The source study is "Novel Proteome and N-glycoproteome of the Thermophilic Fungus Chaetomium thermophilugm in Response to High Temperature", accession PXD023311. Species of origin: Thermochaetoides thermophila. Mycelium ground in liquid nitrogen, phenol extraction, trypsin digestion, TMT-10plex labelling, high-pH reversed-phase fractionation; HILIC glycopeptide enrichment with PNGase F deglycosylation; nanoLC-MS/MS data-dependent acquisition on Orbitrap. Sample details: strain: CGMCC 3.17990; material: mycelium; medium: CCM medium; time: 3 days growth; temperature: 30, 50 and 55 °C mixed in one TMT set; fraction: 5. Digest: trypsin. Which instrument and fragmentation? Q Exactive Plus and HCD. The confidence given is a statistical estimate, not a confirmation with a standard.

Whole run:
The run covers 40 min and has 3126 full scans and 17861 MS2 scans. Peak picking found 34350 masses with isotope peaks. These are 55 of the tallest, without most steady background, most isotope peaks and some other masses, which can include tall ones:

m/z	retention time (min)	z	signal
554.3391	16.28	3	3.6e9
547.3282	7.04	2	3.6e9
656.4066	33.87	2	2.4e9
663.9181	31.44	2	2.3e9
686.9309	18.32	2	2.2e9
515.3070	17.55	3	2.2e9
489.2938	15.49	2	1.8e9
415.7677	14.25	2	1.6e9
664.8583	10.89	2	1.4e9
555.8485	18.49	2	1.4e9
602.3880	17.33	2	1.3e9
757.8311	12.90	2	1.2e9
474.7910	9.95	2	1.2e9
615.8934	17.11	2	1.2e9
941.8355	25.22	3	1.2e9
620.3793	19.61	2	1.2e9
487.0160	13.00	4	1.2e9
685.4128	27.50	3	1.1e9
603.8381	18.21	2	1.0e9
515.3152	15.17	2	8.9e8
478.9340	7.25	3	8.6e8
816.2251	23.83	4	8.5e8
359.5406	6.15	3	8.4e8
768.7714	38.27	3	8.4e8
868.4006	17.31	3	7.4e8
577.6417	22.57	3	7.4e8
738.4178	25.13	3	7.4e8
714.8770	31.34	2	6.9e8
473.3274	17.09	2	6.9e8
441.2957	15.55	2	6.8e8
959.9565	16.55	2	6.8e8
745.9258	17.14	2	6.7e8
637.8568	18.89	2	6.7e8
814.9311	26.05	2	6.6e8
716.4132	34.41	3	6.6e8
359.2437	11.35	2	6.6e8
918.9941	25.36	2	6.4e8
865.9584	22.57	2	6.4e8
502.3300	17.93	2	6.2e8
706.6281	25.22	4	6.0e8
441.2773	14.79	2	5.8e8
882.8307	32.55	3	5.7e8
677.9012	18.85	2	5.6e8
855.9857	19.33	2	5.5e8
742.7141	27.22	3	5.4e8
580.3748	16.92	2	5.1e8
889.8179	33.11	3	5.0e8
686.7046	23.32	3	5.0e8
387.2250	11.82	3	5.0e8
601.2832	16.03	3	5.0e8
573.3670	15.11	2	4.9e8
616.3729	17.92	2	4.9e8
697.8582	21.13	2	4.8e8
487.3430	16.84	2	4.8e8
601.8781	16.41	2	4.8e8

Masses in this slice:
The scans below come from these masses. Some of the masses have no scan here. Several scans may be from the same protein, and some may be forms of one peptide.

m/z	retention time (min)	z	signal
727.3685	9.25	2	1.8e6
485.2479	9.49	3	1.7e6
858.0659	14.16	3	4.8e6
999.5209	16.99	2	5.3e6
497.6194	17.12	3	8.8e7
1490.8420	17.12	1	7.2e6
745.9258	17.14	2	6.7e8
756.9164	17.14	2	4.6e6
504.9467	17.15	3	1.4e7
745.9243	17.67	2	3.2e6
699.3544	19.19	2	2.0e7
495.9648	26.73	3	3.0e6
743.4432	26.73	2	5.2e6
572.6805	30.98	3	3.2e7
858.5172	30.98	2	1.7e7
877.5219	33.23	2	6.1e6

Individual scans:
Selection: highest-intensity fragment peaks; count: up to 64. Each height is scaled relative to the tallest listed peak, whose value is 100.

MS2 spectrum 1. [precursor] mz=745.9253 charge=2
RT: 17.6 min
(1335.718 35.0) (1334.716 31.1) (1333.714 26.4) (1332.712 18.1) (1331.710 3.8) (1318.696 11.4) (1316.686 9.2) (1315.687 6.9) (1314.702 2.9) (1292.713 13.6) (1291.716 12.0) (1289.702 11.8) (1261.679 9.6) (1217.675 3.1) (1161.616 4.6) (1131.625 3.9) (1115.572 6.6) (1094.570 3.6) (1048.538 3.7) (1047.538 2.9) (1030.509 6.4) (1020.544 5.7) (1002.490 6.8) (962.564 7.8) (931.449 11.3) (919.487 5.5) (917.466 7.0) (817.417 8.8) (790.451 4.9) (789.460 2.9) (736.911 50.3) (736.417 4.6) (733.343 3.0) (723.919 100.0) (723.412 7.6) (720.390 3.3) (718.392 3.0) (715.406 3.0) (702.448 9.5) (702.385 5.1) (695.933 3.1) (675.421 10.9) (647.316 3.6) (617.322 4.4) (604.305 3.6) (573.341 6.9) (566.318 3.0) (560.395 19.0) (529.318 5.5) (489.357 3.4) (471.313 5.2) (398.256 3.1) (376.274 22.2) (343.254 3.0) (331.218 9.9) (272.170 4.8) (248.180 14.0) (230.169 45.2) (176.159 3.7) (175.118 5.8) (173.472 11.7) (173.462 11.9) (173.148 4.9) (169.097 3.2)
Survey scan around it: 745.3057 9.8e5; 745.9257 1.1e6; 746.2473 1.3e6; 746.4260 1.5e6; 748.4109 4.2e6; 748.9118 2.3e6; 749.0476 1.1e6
Likeliest peptide: (+229.16)-TLEENDALK(+229.16)
Confidence: high, 99%
Ion assignments: 230.169 [cleaved tag], 331.218 [b1], 376.274 [y1], 489.357 [y2], 560.395 [y3], 573.341 [b3], 675.421 [y4], 702.385 [b4], 736.911 [precursor-H2O(2+)], 789.460 [y5], 931.449 [b6], 1002.490 [b7], 1047.538 [y7], 1048.538 [y7+i], 1115.572 [b8]

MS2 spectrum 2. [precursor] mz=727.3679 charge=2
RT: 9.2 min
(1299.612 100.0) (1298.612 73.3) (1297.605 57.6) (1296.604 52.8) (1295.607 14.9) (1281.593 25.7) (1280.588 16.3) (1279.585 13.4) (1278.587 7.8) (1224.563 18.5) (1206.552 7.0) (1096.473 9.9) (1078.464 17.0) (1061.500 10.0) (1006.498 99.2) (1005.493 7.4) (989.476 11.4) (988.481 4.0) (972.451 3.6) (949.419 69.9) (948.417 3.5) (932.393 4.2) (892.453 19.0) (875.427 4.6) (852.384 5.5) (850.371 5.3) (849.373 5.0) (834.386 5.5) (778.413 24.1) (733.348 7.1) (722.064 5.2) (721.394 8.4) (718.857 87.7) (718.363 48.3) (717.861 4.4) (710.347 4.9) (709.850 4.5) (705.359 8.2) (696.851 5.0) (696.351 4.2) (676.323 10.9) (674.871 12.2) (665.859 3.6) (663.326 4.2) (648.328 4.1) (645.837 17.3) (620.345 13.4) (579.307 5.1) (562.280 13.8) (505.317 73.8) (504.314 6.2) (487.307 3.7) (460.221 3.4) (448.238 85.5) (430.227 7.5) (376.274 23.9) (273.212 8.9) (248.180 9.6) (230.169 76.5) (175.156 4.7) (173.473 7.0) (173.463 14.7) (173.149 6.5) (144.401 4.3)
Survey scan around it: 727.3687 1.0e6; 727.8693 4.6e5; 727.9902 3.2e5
Likeliest peptide: (+229.16)-W(+31.99)NNGTDEK(+229.16)
Confidence: fairly high, 90%
Ion assignments: 230.169 [cleaved tag], 376.274 [y1], 448.238 [b1], 487.307 [y2-H2O], 505.317 [y2], 562.280 [b2], 620.345 [y3], 648.328 [a3], 676.323 [b3], 718.363 [precursor-H2O(2+)], 718.857 [precursor-NH3(2+)], 721.394 [y4], 733.348 [b4], 778.413 [y5], 834.386 [b5], 875.427 [y6-NH3], 892.453 [y6], 932.393 [b6-NH3], 949.419 [b6], 988.481 [y7-H2O], 989.476 [y7-NH3], 1006.498 [y7], 1078.464 [b7]

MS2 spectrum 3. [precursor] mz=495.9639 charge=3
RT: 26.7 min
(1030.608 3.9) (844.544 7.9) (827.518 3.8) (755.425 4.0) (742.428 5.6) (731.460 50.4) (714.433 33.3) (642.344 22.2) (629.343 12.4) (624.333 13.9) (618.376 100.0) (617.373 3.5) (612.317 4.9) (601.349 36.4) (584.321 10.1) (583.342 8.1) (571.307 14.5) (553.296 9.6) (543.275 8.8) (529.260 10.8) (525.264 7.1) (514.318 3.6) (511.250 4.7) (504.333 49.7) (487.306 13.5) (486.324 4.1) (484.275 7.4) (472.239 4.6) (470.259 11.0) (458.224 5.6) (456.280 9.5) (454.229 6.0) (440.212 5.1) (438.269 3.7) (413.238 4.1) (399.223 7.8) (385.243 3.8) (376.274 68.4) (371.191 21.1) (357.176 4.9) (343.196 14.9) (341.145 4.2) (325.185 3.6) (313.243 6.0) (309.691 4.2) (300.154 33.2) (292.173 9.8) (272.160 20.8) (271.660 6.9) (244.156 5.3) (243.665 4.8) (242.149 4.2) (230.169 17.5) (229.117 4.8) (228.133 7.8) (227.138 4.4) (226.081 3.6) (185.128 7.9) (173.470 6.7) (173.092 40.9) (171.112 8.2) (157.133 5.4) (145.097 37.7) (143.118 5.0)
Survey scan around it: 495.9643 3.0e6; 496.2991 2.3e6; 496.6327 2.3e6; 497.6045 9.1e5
Likeliest peptide: TAVALDAILNQK(+229.16)
Confidence: high, 99%
Ion assignments: 143.118 [int. AV-CO], 145.097 [a2], 157.133 [int. AL-CO], 171.112 [int. AV], 173.092 [b2], 185.128 [int. AL], 228.133 [int. LN], 229.117 [int. LD], 230.169 [cleaved tag], 242.149 [int. AVA], 244.156 [y2-NH3(2+)], 272.160 [b3], 300.154 [int. ALD], 309.691 [y3(2+)], 325.185 [b4-H2O], 343.196 [b4], 371.191 [int. ALDA], 376.274 [y1], 399.223 [int. VALD], 413.238 [int. LDAI], 438.269 [b5-H2O], 456.280 [b5], 486.324 [y2-H2O], 487.306 [y2-NH3], 504.333 [y2], 553.296 [b6-H2O], 571.307 [b6], 601.349 [y3-NH3], 618.376 [y3], 624.333 [b7-H2O], 642.344 [b7], 714.433 [y4-NH3], 731.460 [y4], 755.425 [b8], 827.518 [y5-NH3], 844.544 [y5], 1030.608 [y7]

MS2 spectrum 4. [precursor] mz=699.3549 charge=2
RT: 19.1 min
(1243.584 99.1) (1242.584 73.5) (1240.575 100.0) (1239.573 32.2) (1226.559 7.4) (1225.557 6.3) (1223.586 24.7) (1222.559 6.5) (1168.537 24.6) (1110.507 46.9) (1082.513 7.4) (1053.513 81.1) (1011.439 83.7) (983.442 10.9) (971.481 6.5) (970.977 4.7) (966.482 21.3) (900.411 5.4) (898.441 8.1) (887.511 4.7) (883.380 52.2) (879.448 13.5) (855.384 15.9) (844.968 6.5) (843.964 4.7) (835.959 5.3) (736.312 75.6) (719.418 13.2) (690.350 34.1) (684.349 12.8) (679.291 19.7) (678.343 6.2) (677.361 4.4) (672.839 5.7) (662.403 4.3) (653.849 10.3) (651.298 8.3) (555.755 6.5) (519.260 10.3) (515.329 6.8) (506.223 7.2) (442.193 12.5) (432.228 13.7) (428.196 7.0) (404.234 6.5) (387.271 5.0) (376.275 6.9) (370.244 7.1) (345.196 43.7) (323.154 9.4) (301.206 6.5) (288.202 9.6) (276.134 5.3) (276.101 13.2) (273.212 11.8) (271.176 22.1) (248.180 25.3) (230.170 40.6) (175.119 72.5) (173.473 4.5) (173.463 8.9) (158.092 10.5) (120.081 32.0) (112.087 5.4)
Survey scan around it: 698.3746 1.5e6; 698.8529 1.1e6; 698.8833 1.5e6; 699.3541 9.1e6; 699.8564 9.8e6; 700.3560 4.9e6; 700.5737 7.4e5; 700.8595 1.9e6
Likeliest peptide: (+229.16)-DSSC(+57.02)GFQVLR
Confidence: high, 99%
Ion assignments: 112.087 [R-NH3 immonium], 120.081 [F immonium], 158.092 [y1-NH3], 175.119 [y1], 230.170 [cleaved tag], 271.176 [y2-NH3], 276.134 [int. FQ], 288.202 [y2], 345.196 [b1], 370.244 [y3-NH3], 387.271 [y3], 404.234 [a2], 432.228 [b2], 515.329 [y4], 519.260 [b3], 651.298 [a4], 662.403 [y5], 679.291 [b4], 690.350 [precursor-H2O(2+)], 719.418 [y6], 736.312 [b5], 855.384 [a6], 879.448 [y7], 883.380 [b6], 966.482 [y8], 983.442 [a7], 1011.439 [b7], 1053.513 [y9], 1082.513 [a8], 1110.507 [b8], 1223.586 [b9]

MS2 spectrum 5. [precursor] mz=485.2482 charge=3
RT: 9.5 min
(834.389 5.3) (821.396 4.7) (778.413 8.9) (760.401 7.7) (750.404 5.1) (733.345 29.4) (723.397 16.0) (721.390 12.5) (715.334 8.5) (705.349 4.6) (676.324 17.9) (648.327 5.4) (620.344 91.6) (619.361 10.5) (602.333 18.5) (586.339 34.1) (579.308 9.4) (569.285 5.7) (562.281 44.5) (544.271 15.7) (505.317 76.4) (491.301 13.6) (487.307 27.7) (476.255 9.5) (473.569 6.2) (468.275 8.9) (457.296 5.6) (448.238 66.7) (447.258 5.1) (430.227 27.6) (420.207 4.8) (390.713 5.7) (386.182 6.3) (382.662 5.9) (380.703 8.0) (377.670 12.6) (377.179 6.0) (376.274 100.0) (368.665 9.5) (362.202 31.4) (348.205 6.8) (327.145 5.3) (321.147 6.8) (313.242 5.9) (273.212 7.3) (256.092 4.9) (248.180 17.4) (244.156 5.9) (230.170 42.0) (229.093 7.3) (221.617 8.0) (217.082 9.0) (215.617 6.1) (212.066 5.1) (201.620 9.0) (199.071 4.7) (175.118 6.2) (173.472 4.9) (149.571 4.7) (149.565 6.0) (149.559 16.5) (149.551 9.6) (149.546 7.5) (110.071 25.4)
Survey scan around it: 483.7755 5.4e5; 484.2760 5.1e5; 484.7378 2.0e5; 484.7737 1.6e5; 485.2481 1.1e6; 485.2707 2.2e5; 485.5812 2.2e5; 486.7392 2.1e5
Same neutral mass as scan 2, at another charge and at about the same time. Recurring here: that scan's b3, b4, b5, y1, y2, y3, y4 and y5.
Likeliest peptide: (+229.16)-W(+31.99)NNGTDEK(+229.16)
Confidence: fairly high, 90%
Ion assignments: 199.071 [int. TD-H2O], 217.082 [int. TD], 229.093 [int. NN], 230.170 [cleaved tag], 244.156 [y2-H2O(2+)], 376.274 [y1], 380.703 [y5-H2O(2+)], 448.238 [b1], 487.307 [y2-H2O], 505.317 [y2], 544.271 [b2-H2O], 562.281 [b2], 602.333 [y3-H2O], 620.344 [y3], 648.327 [a3], 676.324 [b3], 705.349 [a4], 715.334 [b4-H2O], 721.390 [y4], 733.345 [b4], 760.401 [y5-H2O], 778.413 [y5], 834.389 [b5]

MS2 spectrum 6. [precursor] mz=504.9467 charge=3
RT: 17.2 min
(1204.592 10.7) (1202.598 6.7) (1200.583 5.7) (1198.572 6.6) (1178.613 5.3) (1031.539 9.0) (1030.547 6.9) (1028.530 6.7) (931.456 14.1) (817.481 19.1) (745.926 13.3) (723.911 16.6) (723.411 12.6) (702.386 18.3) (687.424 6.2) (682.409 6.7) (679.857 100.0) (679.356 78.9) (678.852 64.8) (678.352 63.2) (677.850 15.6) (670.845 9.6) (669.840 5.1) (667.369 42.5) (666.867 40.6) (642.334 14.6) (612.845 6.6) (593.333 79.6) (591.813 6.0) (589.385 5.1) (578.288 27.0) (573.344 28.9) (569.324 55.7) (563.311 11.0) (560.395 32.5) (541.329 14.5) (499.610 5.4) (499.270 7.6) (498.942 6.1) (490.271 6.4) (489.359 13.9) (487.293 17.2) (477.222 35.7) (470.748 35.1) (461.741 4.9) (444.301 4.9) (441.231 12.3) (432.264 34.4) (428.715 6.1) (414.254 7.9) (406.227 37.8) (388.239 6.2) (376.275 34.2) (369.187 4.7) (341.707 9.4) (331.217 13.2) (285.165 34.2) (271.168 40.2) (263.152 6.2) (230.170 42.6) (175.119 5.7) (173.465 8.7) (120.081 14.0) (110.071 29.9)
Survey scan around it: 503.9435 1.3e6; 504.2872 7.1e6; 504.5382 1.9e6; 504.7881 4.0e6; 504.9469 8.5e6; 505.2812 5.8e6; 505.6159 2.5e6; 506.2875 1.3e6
Relative to scan 1, the neutral mass is about 21.98 Da heavier. Recurring here: that scan's b1, b3, b4, y1, y2 and y3.
Likeliest peptide: (+229.16)-TLEENDALK(+229.16) with a sodium ion in place of a proton (+21.982 Da); the site is not settled
Confidence: fairly high, 90%
Ion assignments: 230.170 [cleaved tag], 331.217 [b1], 376.275 [y1], 406.227 [y5(2+)], 444.301 [b2], 461.741 [y6-H2O(2+)], 470.748 [y6(2+)], 489.359 [y2], 498.942 [precursor-H2O(3+)], 499.270 [precursor-NH3(3+)], 560.395 [y3], 573.344 [b3], 591.813 [y8(2+)], 702.386 [b4]

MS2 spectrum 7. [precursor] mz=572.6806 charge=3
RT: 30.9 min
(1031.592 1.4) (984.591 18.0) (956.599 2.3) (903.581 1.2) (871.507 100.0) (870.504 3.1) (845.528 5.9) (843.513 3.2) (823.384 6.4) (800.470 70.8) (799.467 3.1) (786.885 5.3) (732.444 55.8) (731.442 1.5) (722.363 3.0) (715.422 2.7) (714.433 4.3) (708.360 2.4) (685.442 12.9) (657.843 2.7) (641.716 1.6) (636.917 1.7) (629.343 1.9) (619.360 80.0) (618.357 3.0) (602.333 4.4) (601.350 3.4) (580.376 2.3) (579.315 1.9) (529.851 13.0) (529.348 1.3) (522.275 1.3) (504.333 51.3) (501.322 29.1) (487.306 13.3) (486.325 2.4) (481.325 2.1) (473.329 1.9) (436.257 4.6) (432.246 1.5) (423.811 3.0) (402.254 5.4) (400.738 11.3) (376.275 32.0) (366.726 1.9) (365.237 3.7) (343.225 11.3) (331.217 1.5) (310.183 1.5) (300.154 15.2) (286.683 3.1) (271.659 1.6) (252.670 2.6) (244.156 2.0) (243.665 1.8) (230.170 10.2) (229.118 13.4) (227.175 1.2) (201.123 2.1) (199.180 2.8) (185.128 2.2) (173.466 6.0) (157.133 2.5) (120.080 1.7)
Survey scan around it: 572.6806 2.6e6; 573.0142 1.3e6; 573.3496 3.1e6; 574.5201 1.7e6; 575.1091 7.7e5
Likeliest peptide: (+229.16)-TAVALDAILN(+0.98)QK(+229.16)
Confidence: high, 99%
Ion assignments: 157.133 [int. AL-CO], 185.128 [int. AL], 199.180 [int. IL-CO], 201.123 [int. LD-CO], 227.175 [int. IL], 229.118 [int. LD], 230.170 [cleaved tag], 244.156 [y2-NH3(2+)], 252.670 [y2(2+)], 300.154 [int. ALD], 310.183 [y3(2+)], 331.217 [b1], 366.726 [y4(2+)], 376.275 [y1], 402.254 [b2], 473.329 [a3], 486.325 [y2-H2O], 487.306 [y2-NH3], 501.322 [b3], 504.333 [y2], 601.350 [y3-H2O], 602.333 [y3-NH3], 619.360 [y3], 685.442 [b5], 714.433 [y4-H2O], 715.422 [y4-NH3], 732.444 [y4], 800.470 [b6], 843.513 [a7], 845.528 [y5], 871.507 [b7], 956.599 [a8], 984.591 [b8], 1031.592 [y7]

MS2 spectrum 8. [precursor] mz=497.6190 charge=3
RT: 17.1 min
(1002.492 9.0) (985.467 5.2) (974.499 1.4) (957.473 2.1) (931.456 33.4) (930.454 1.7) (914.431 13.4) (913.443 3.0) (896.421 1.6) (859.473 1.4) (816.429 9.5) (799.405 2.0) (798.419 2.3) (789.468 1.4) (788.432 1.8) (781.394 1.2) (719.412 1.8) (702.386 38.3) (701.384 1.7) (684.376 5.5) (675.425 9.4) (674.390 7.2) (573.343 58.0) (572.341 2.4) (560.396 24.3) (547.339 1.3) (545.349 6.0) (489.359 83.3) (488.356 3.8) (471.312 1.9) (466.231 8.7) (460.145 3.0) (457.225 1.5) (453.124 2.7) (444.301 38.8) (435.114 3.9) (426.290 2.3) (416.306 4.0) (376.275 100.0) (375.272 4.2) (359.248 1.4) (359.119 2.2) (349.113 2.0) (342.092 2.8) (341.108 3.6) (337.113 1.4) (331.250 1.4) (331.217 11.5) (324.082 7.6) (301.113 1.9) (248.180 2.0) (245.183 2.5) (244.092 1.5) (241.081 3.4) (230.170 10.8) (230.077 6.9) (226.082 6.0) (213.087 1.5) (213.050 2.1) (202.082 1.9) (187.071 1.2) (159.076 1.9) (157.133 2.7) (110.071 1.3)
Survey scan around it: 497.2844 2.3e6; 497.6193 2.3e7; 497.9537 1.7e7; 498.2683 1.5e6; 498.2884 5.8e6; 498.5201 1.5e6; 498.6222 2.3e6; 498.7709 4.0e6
Same neutral mass as scan 1, at another charge. The peaks in common include that scan's b4, b6, b7, y1, y2, y3, y4 and y5.
Likeliest peptide: (+229.16)-TLEENDALK(+229.16)
Confidence: high, 99%
Ion assignments: 159.076 [int. DA-CO], 187.071 [int. DA], 202.082 [int. ND-CO], 226.082 [int. EN-H2O], 230.077 [int. ND], 230.170 [cleaved tag], 244.092 [int. EN], 245.183 [y2(2+)], 301.113 [int. NDA], 331.217 [b1], 341.108 [int. END-H2O], 359.119 [int. END], 359.248 [y1-NH3], 376.275 [y1], 416.306 [a2], 426.290 [b2-H2O], 444.301 [b2], 489.359 [y2], 545.349 [a3], 560.396 [y3], 573.343 [b3], 674.390 [a4], 675.425 [y4], 684.376 [b4-H2O], 702.386 [b4], 788.432 [a5], 789.468 [y5], 798.419 [b5-H2O], 799.405 [b5-NH3], 816.429 [b5], 913.443 [b6-H2O], 914.431 [b6-NH3], 931.456 [b6], 974.499 [a7], 985.467 [b7-NH3], 1002.492 [b7]

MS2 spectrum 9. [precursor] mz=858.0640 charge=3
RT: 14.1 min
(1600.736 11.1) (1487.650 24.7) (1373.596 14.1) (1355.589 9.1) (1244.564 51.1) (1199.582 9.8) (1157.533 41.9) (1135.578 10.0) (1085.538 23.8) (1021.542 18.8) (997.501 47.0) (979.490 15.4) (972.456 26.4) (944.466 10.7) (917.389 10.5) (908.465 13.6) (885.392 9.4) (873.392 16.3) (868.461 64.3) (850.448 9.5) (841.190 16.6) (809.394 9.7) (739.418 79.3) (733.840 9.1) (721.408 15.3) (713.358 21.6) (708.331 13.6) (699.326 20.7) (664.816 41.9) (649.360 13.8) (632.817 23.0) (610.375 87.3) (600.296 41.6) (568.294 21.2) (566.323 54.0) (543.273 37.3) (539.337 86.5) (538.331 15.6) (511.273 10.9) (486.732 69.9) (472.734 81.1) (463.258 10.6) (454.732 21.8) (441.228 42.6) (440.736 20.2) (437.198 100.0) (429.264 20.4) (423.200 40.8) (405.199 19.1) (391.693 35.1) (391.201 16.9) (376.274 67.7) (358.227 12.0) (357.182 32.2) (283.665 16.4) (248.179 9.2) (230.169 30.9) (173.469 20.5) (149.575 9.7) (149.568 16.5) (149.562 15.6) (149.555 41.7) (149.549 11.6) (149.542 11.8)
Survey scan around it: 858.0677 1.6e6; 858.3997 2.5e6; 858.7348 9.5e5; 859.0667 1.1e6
Likeliest peptide: (+229.16)-QAHM(+15.99)C(+57.02)VLNESC(+57.02)EEEAYK(+229.16)
Confidence: high, 99%
Ion assignments: 230.169 [cleaved tag], 283.665 [b3(2+)], 357.182 [b4(2+)], 358.227 [b1], 376.274 [y1], 429.264 [b2], 437.198 [b5(2+)], 486.732 [b6(2+)], 538.331 [a3], 539.337 [y2], 543.273 [b7(2+)], 566.323 [b3], 600.296 [b8(2+)], 610.375 [y3], 649.360 [b4-CH4SO], 664.816 [b9(2+)], 699.326 [b10-H2O(2+)], 708.331 [b10(2+)], 713.358 [b4], 721.408 [y4-H2O], 739.418 [y4], 809.394 [b5-CH4SO], 850.448 [y5-H2O], 868.461 [y5], 873.392 [b5], 917.389 [b13(2+)], 944.466 [a6], 972.456 [b6], 979.490 [y6-H2O], 997.501 [y6], 1021.542 [b7-CH4SO], 1085.538 [b7], 1135.578 [b8-CH4SO], 1157.533 [y7], 1199.582 [b8], 1244.564 [y8], 1355.589 [y9-H2O], 1373.596 [y9], 1487.650 [y10], 1600.736 [y11]

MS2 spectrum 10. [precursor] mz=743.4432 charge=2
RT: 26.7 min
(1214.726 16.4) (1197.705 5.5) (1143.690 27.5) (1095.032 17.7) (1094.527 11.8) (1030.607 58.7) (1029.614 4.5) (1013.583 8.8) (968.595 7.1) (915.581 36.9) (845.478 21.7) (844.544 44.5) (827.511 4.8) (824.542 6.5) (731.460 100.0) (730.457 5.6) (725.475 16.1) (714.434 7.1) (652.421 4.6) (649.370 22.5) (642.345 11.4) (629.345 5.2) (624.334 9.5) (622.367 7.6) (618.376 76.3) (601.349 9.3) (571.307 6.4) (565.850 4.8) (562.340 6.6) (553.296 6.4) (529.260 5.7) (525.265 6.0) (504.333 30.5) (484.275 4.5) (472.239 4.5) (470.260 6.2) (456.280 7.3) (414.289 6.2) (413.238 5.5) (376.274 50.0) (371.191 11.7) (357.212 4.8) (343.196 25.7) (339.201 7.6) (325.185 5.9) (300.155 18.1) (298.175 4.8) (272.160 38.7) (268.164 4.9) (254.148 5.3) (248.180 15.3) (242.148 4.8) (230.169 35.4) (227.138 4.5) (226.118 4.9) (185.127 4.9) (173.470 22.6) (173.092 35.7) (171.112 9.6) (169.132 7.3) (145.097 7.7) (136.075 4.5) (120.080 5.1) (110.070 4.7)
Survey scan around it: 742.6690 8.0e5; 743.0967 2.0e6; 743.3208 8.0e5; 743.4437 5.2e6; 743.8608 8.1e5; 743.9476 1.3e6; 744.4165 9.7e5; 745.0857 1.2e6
The same neutral mass as scan 3, at another charge and at about the same time. Shared peaks include scan 3's b6, b7, y1, y2, y3, y4, y5 and y7.
Likeliest peptide: TAVALDAILNQK(+229.16)
Confidence: high, 99%
Ion assignments: 145.097 [a2], 171.112 [int. AV], 173.092 [b2], 185.127 [int. AL], 230.169 [cleaved tag], 242.148 [int. AVA], 254.148 [b3-H2O], 272.160 [b3], 300.155 [int. ALD], 325.185 [b4-H2O], 343.196 [b4], 371.191 [int. ALDA], 376.274 [y1], 413.238 [int. LDAI], 456.280 [b5], 504.333 [y2], 553.296 [b6-H2O], 571.307 [b6], 601.349 [y3-NH3], 618.376 [y3], 624.334 [b7-H2O], 642.345 [b7], 714.434 [y4-NH3], 731.460 [y4], 827.511 [y5-NH3], 844.544 [y5], 915.581 [y6], 1013.583 [y7-NH3], 1030.607 [y7], 1143.690 [y8], 1197.705 [y9-NH3], 1214.726 [y9]

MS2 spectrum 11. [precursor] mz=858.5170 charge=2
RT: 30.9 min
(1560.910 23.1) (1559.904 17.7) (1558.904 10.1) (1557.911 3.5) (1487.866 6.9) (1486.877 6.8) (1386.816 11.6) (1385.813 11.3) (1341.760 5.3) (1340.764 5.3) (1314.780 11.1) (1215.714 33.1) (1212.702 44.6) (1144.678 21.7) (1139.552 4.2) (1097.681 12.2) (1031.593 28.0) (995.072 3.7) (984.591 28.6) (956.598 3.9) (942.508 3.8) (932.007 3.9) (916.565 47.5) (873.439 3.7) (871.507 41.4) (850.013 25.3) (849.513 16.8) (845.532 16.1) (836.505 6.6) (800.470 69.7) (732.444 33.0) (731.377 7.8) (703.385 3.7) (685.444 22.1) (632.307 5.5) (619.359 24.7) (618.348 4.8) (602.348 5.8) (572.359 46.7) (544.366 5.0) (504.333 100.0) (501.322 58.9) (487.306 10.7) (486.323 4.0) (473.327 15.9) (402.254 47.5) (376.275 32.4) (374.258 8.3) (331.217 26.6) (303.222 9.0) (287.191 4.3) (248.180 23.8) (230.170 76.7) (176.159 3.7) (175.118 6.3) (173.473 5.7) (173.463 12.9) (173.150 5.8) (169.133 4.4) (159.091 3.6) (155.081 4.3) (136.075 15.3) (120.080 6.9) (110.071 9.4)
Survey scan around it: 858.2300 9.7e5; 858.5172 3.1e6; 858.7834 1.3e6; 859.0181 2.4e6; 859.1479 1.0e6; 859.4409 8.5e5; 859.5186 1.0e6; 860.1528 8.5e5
The same neutral mass as scan 7, at another charge and at about the same time. The peaks in common include that scan's b7, b8, y1, y2, y3, y4, y5 and y7.
Likeliest peptide: (+229.16)-TAVALDAILN(+0.98)QK(+229.16)
Confidence: high, 99%
Ion assignments: 230.170 [cleaved tag], 303.222 [a1], 331.217 [b1], 374.258 [a2], 376.275 [y1], 402.254 [b2], 473.327 [a3], 486.323 [y2-H2O], 487.306 [y2-NH3], 501.322 [b3], 504.333 [y2], 544.366 [a4], 572.359 [b4], 619.359 [y3], 685.444 [b5], 732.444 [y4], 800.470 [b6], 845.532 [y5], 849.513 [precursor-H2O(2+)], 850.013 [precursor-NH3(2+)], 871.507 [b7], 916.565 [y6], 956.598 [a8], 984.591 [b8], 1031.593 [y7], 1097.681 [b9], 1144.678 [y8], 1212.702 [b10], 1215.714 [y9], 1314.780 [y10], 1340.764 [b11], 1341.760 [b11+i], 1385.813 [y11], 1386.816 [y11+i]

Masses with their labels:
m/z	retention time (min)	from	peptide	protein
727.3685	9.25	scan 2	(+229.16)-W(+31.99)NNGTDEK(+229.16)	ATP synthase subunit alpha (G0SHR7)
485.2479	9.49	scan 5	(+229.16)-W(+31.99)NNGTDEK(+229.16)	ATP synthase subunit alpha (G0SHR7)
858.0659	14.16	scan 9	(+229.16)-QAHM(+15.99)C(+57.02)VLNESC(+57.02)EEEAYK(+229.16)	40S ribosomal protein S12 (G0SHH9)
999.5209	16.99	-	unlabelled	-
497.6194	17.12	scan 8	(+229.16)-TLEENDALK(+229.16)	ATP synthase subunit alpha (G0SHR7)
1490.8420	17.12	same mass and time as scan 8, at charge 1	(+229.16)-TLEENDALK(+229.16)	ATP synthase subunit alpha (G0SHR7)
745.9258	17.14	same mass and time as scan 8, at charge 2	(+229.16)-TLEENDALK(+229.16)	ATP synthase subunit alpha (G0SHR7)
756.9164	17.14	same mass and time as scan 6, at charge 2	(+229.16)-TLEENDALK(+229.16) + a sodium ion in place of a proton (+21.982 Da) (site open)	ATP synthase subunit alpha (G0SHR7)
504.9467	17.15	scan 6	(+229.16)-TLEENDALK(+229.16), carrying a sodium ion in place of a proton (+21.982 Da) at an undetermined site	ATP synthase subunit alpha (G0SHR7)
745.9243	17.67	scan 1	(+229.16)-TLEENDALK(+229.16)	ATP synthase subunit alpha (G0SHR7)
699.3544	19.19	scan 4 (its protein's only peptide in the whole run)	(+229.16)-DSSC(+57.02)GFQVLR	PDZ GRASP-type domain-containing protein (G0SGT0) (rests on one peptide)
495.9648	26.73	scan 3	TAVALDAILNQK(+229.16)	ATP synthase subunit alpha (G0SHR7)
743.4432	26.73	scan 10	TAVALDAILNQK(+229.16)	ATP synthase subunit alpha (G0SHR7)
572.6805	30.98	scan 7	(+229.16)-TAVALDAILN(+0.98)QK(+229.16)	ATP synthase subunit alpha (G0SHR7)
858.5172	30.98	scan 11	(+229.16)-TAVALDAILN(+0.98)QK(+229.16)	ATP synthase subunit alpha (G0SHR7)
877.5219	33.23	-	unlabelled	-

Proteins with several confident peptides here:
- Scans 1, 2, 3, 5, 6, 7, 8, 10 and 11: 3 peptides of ATP synthase subunit alpha (CTHT_0073120, G0SHR7, Chaetomium thermophilum). These scans cover residues 217-228, 230-237 and 260-268 of its 552 residues.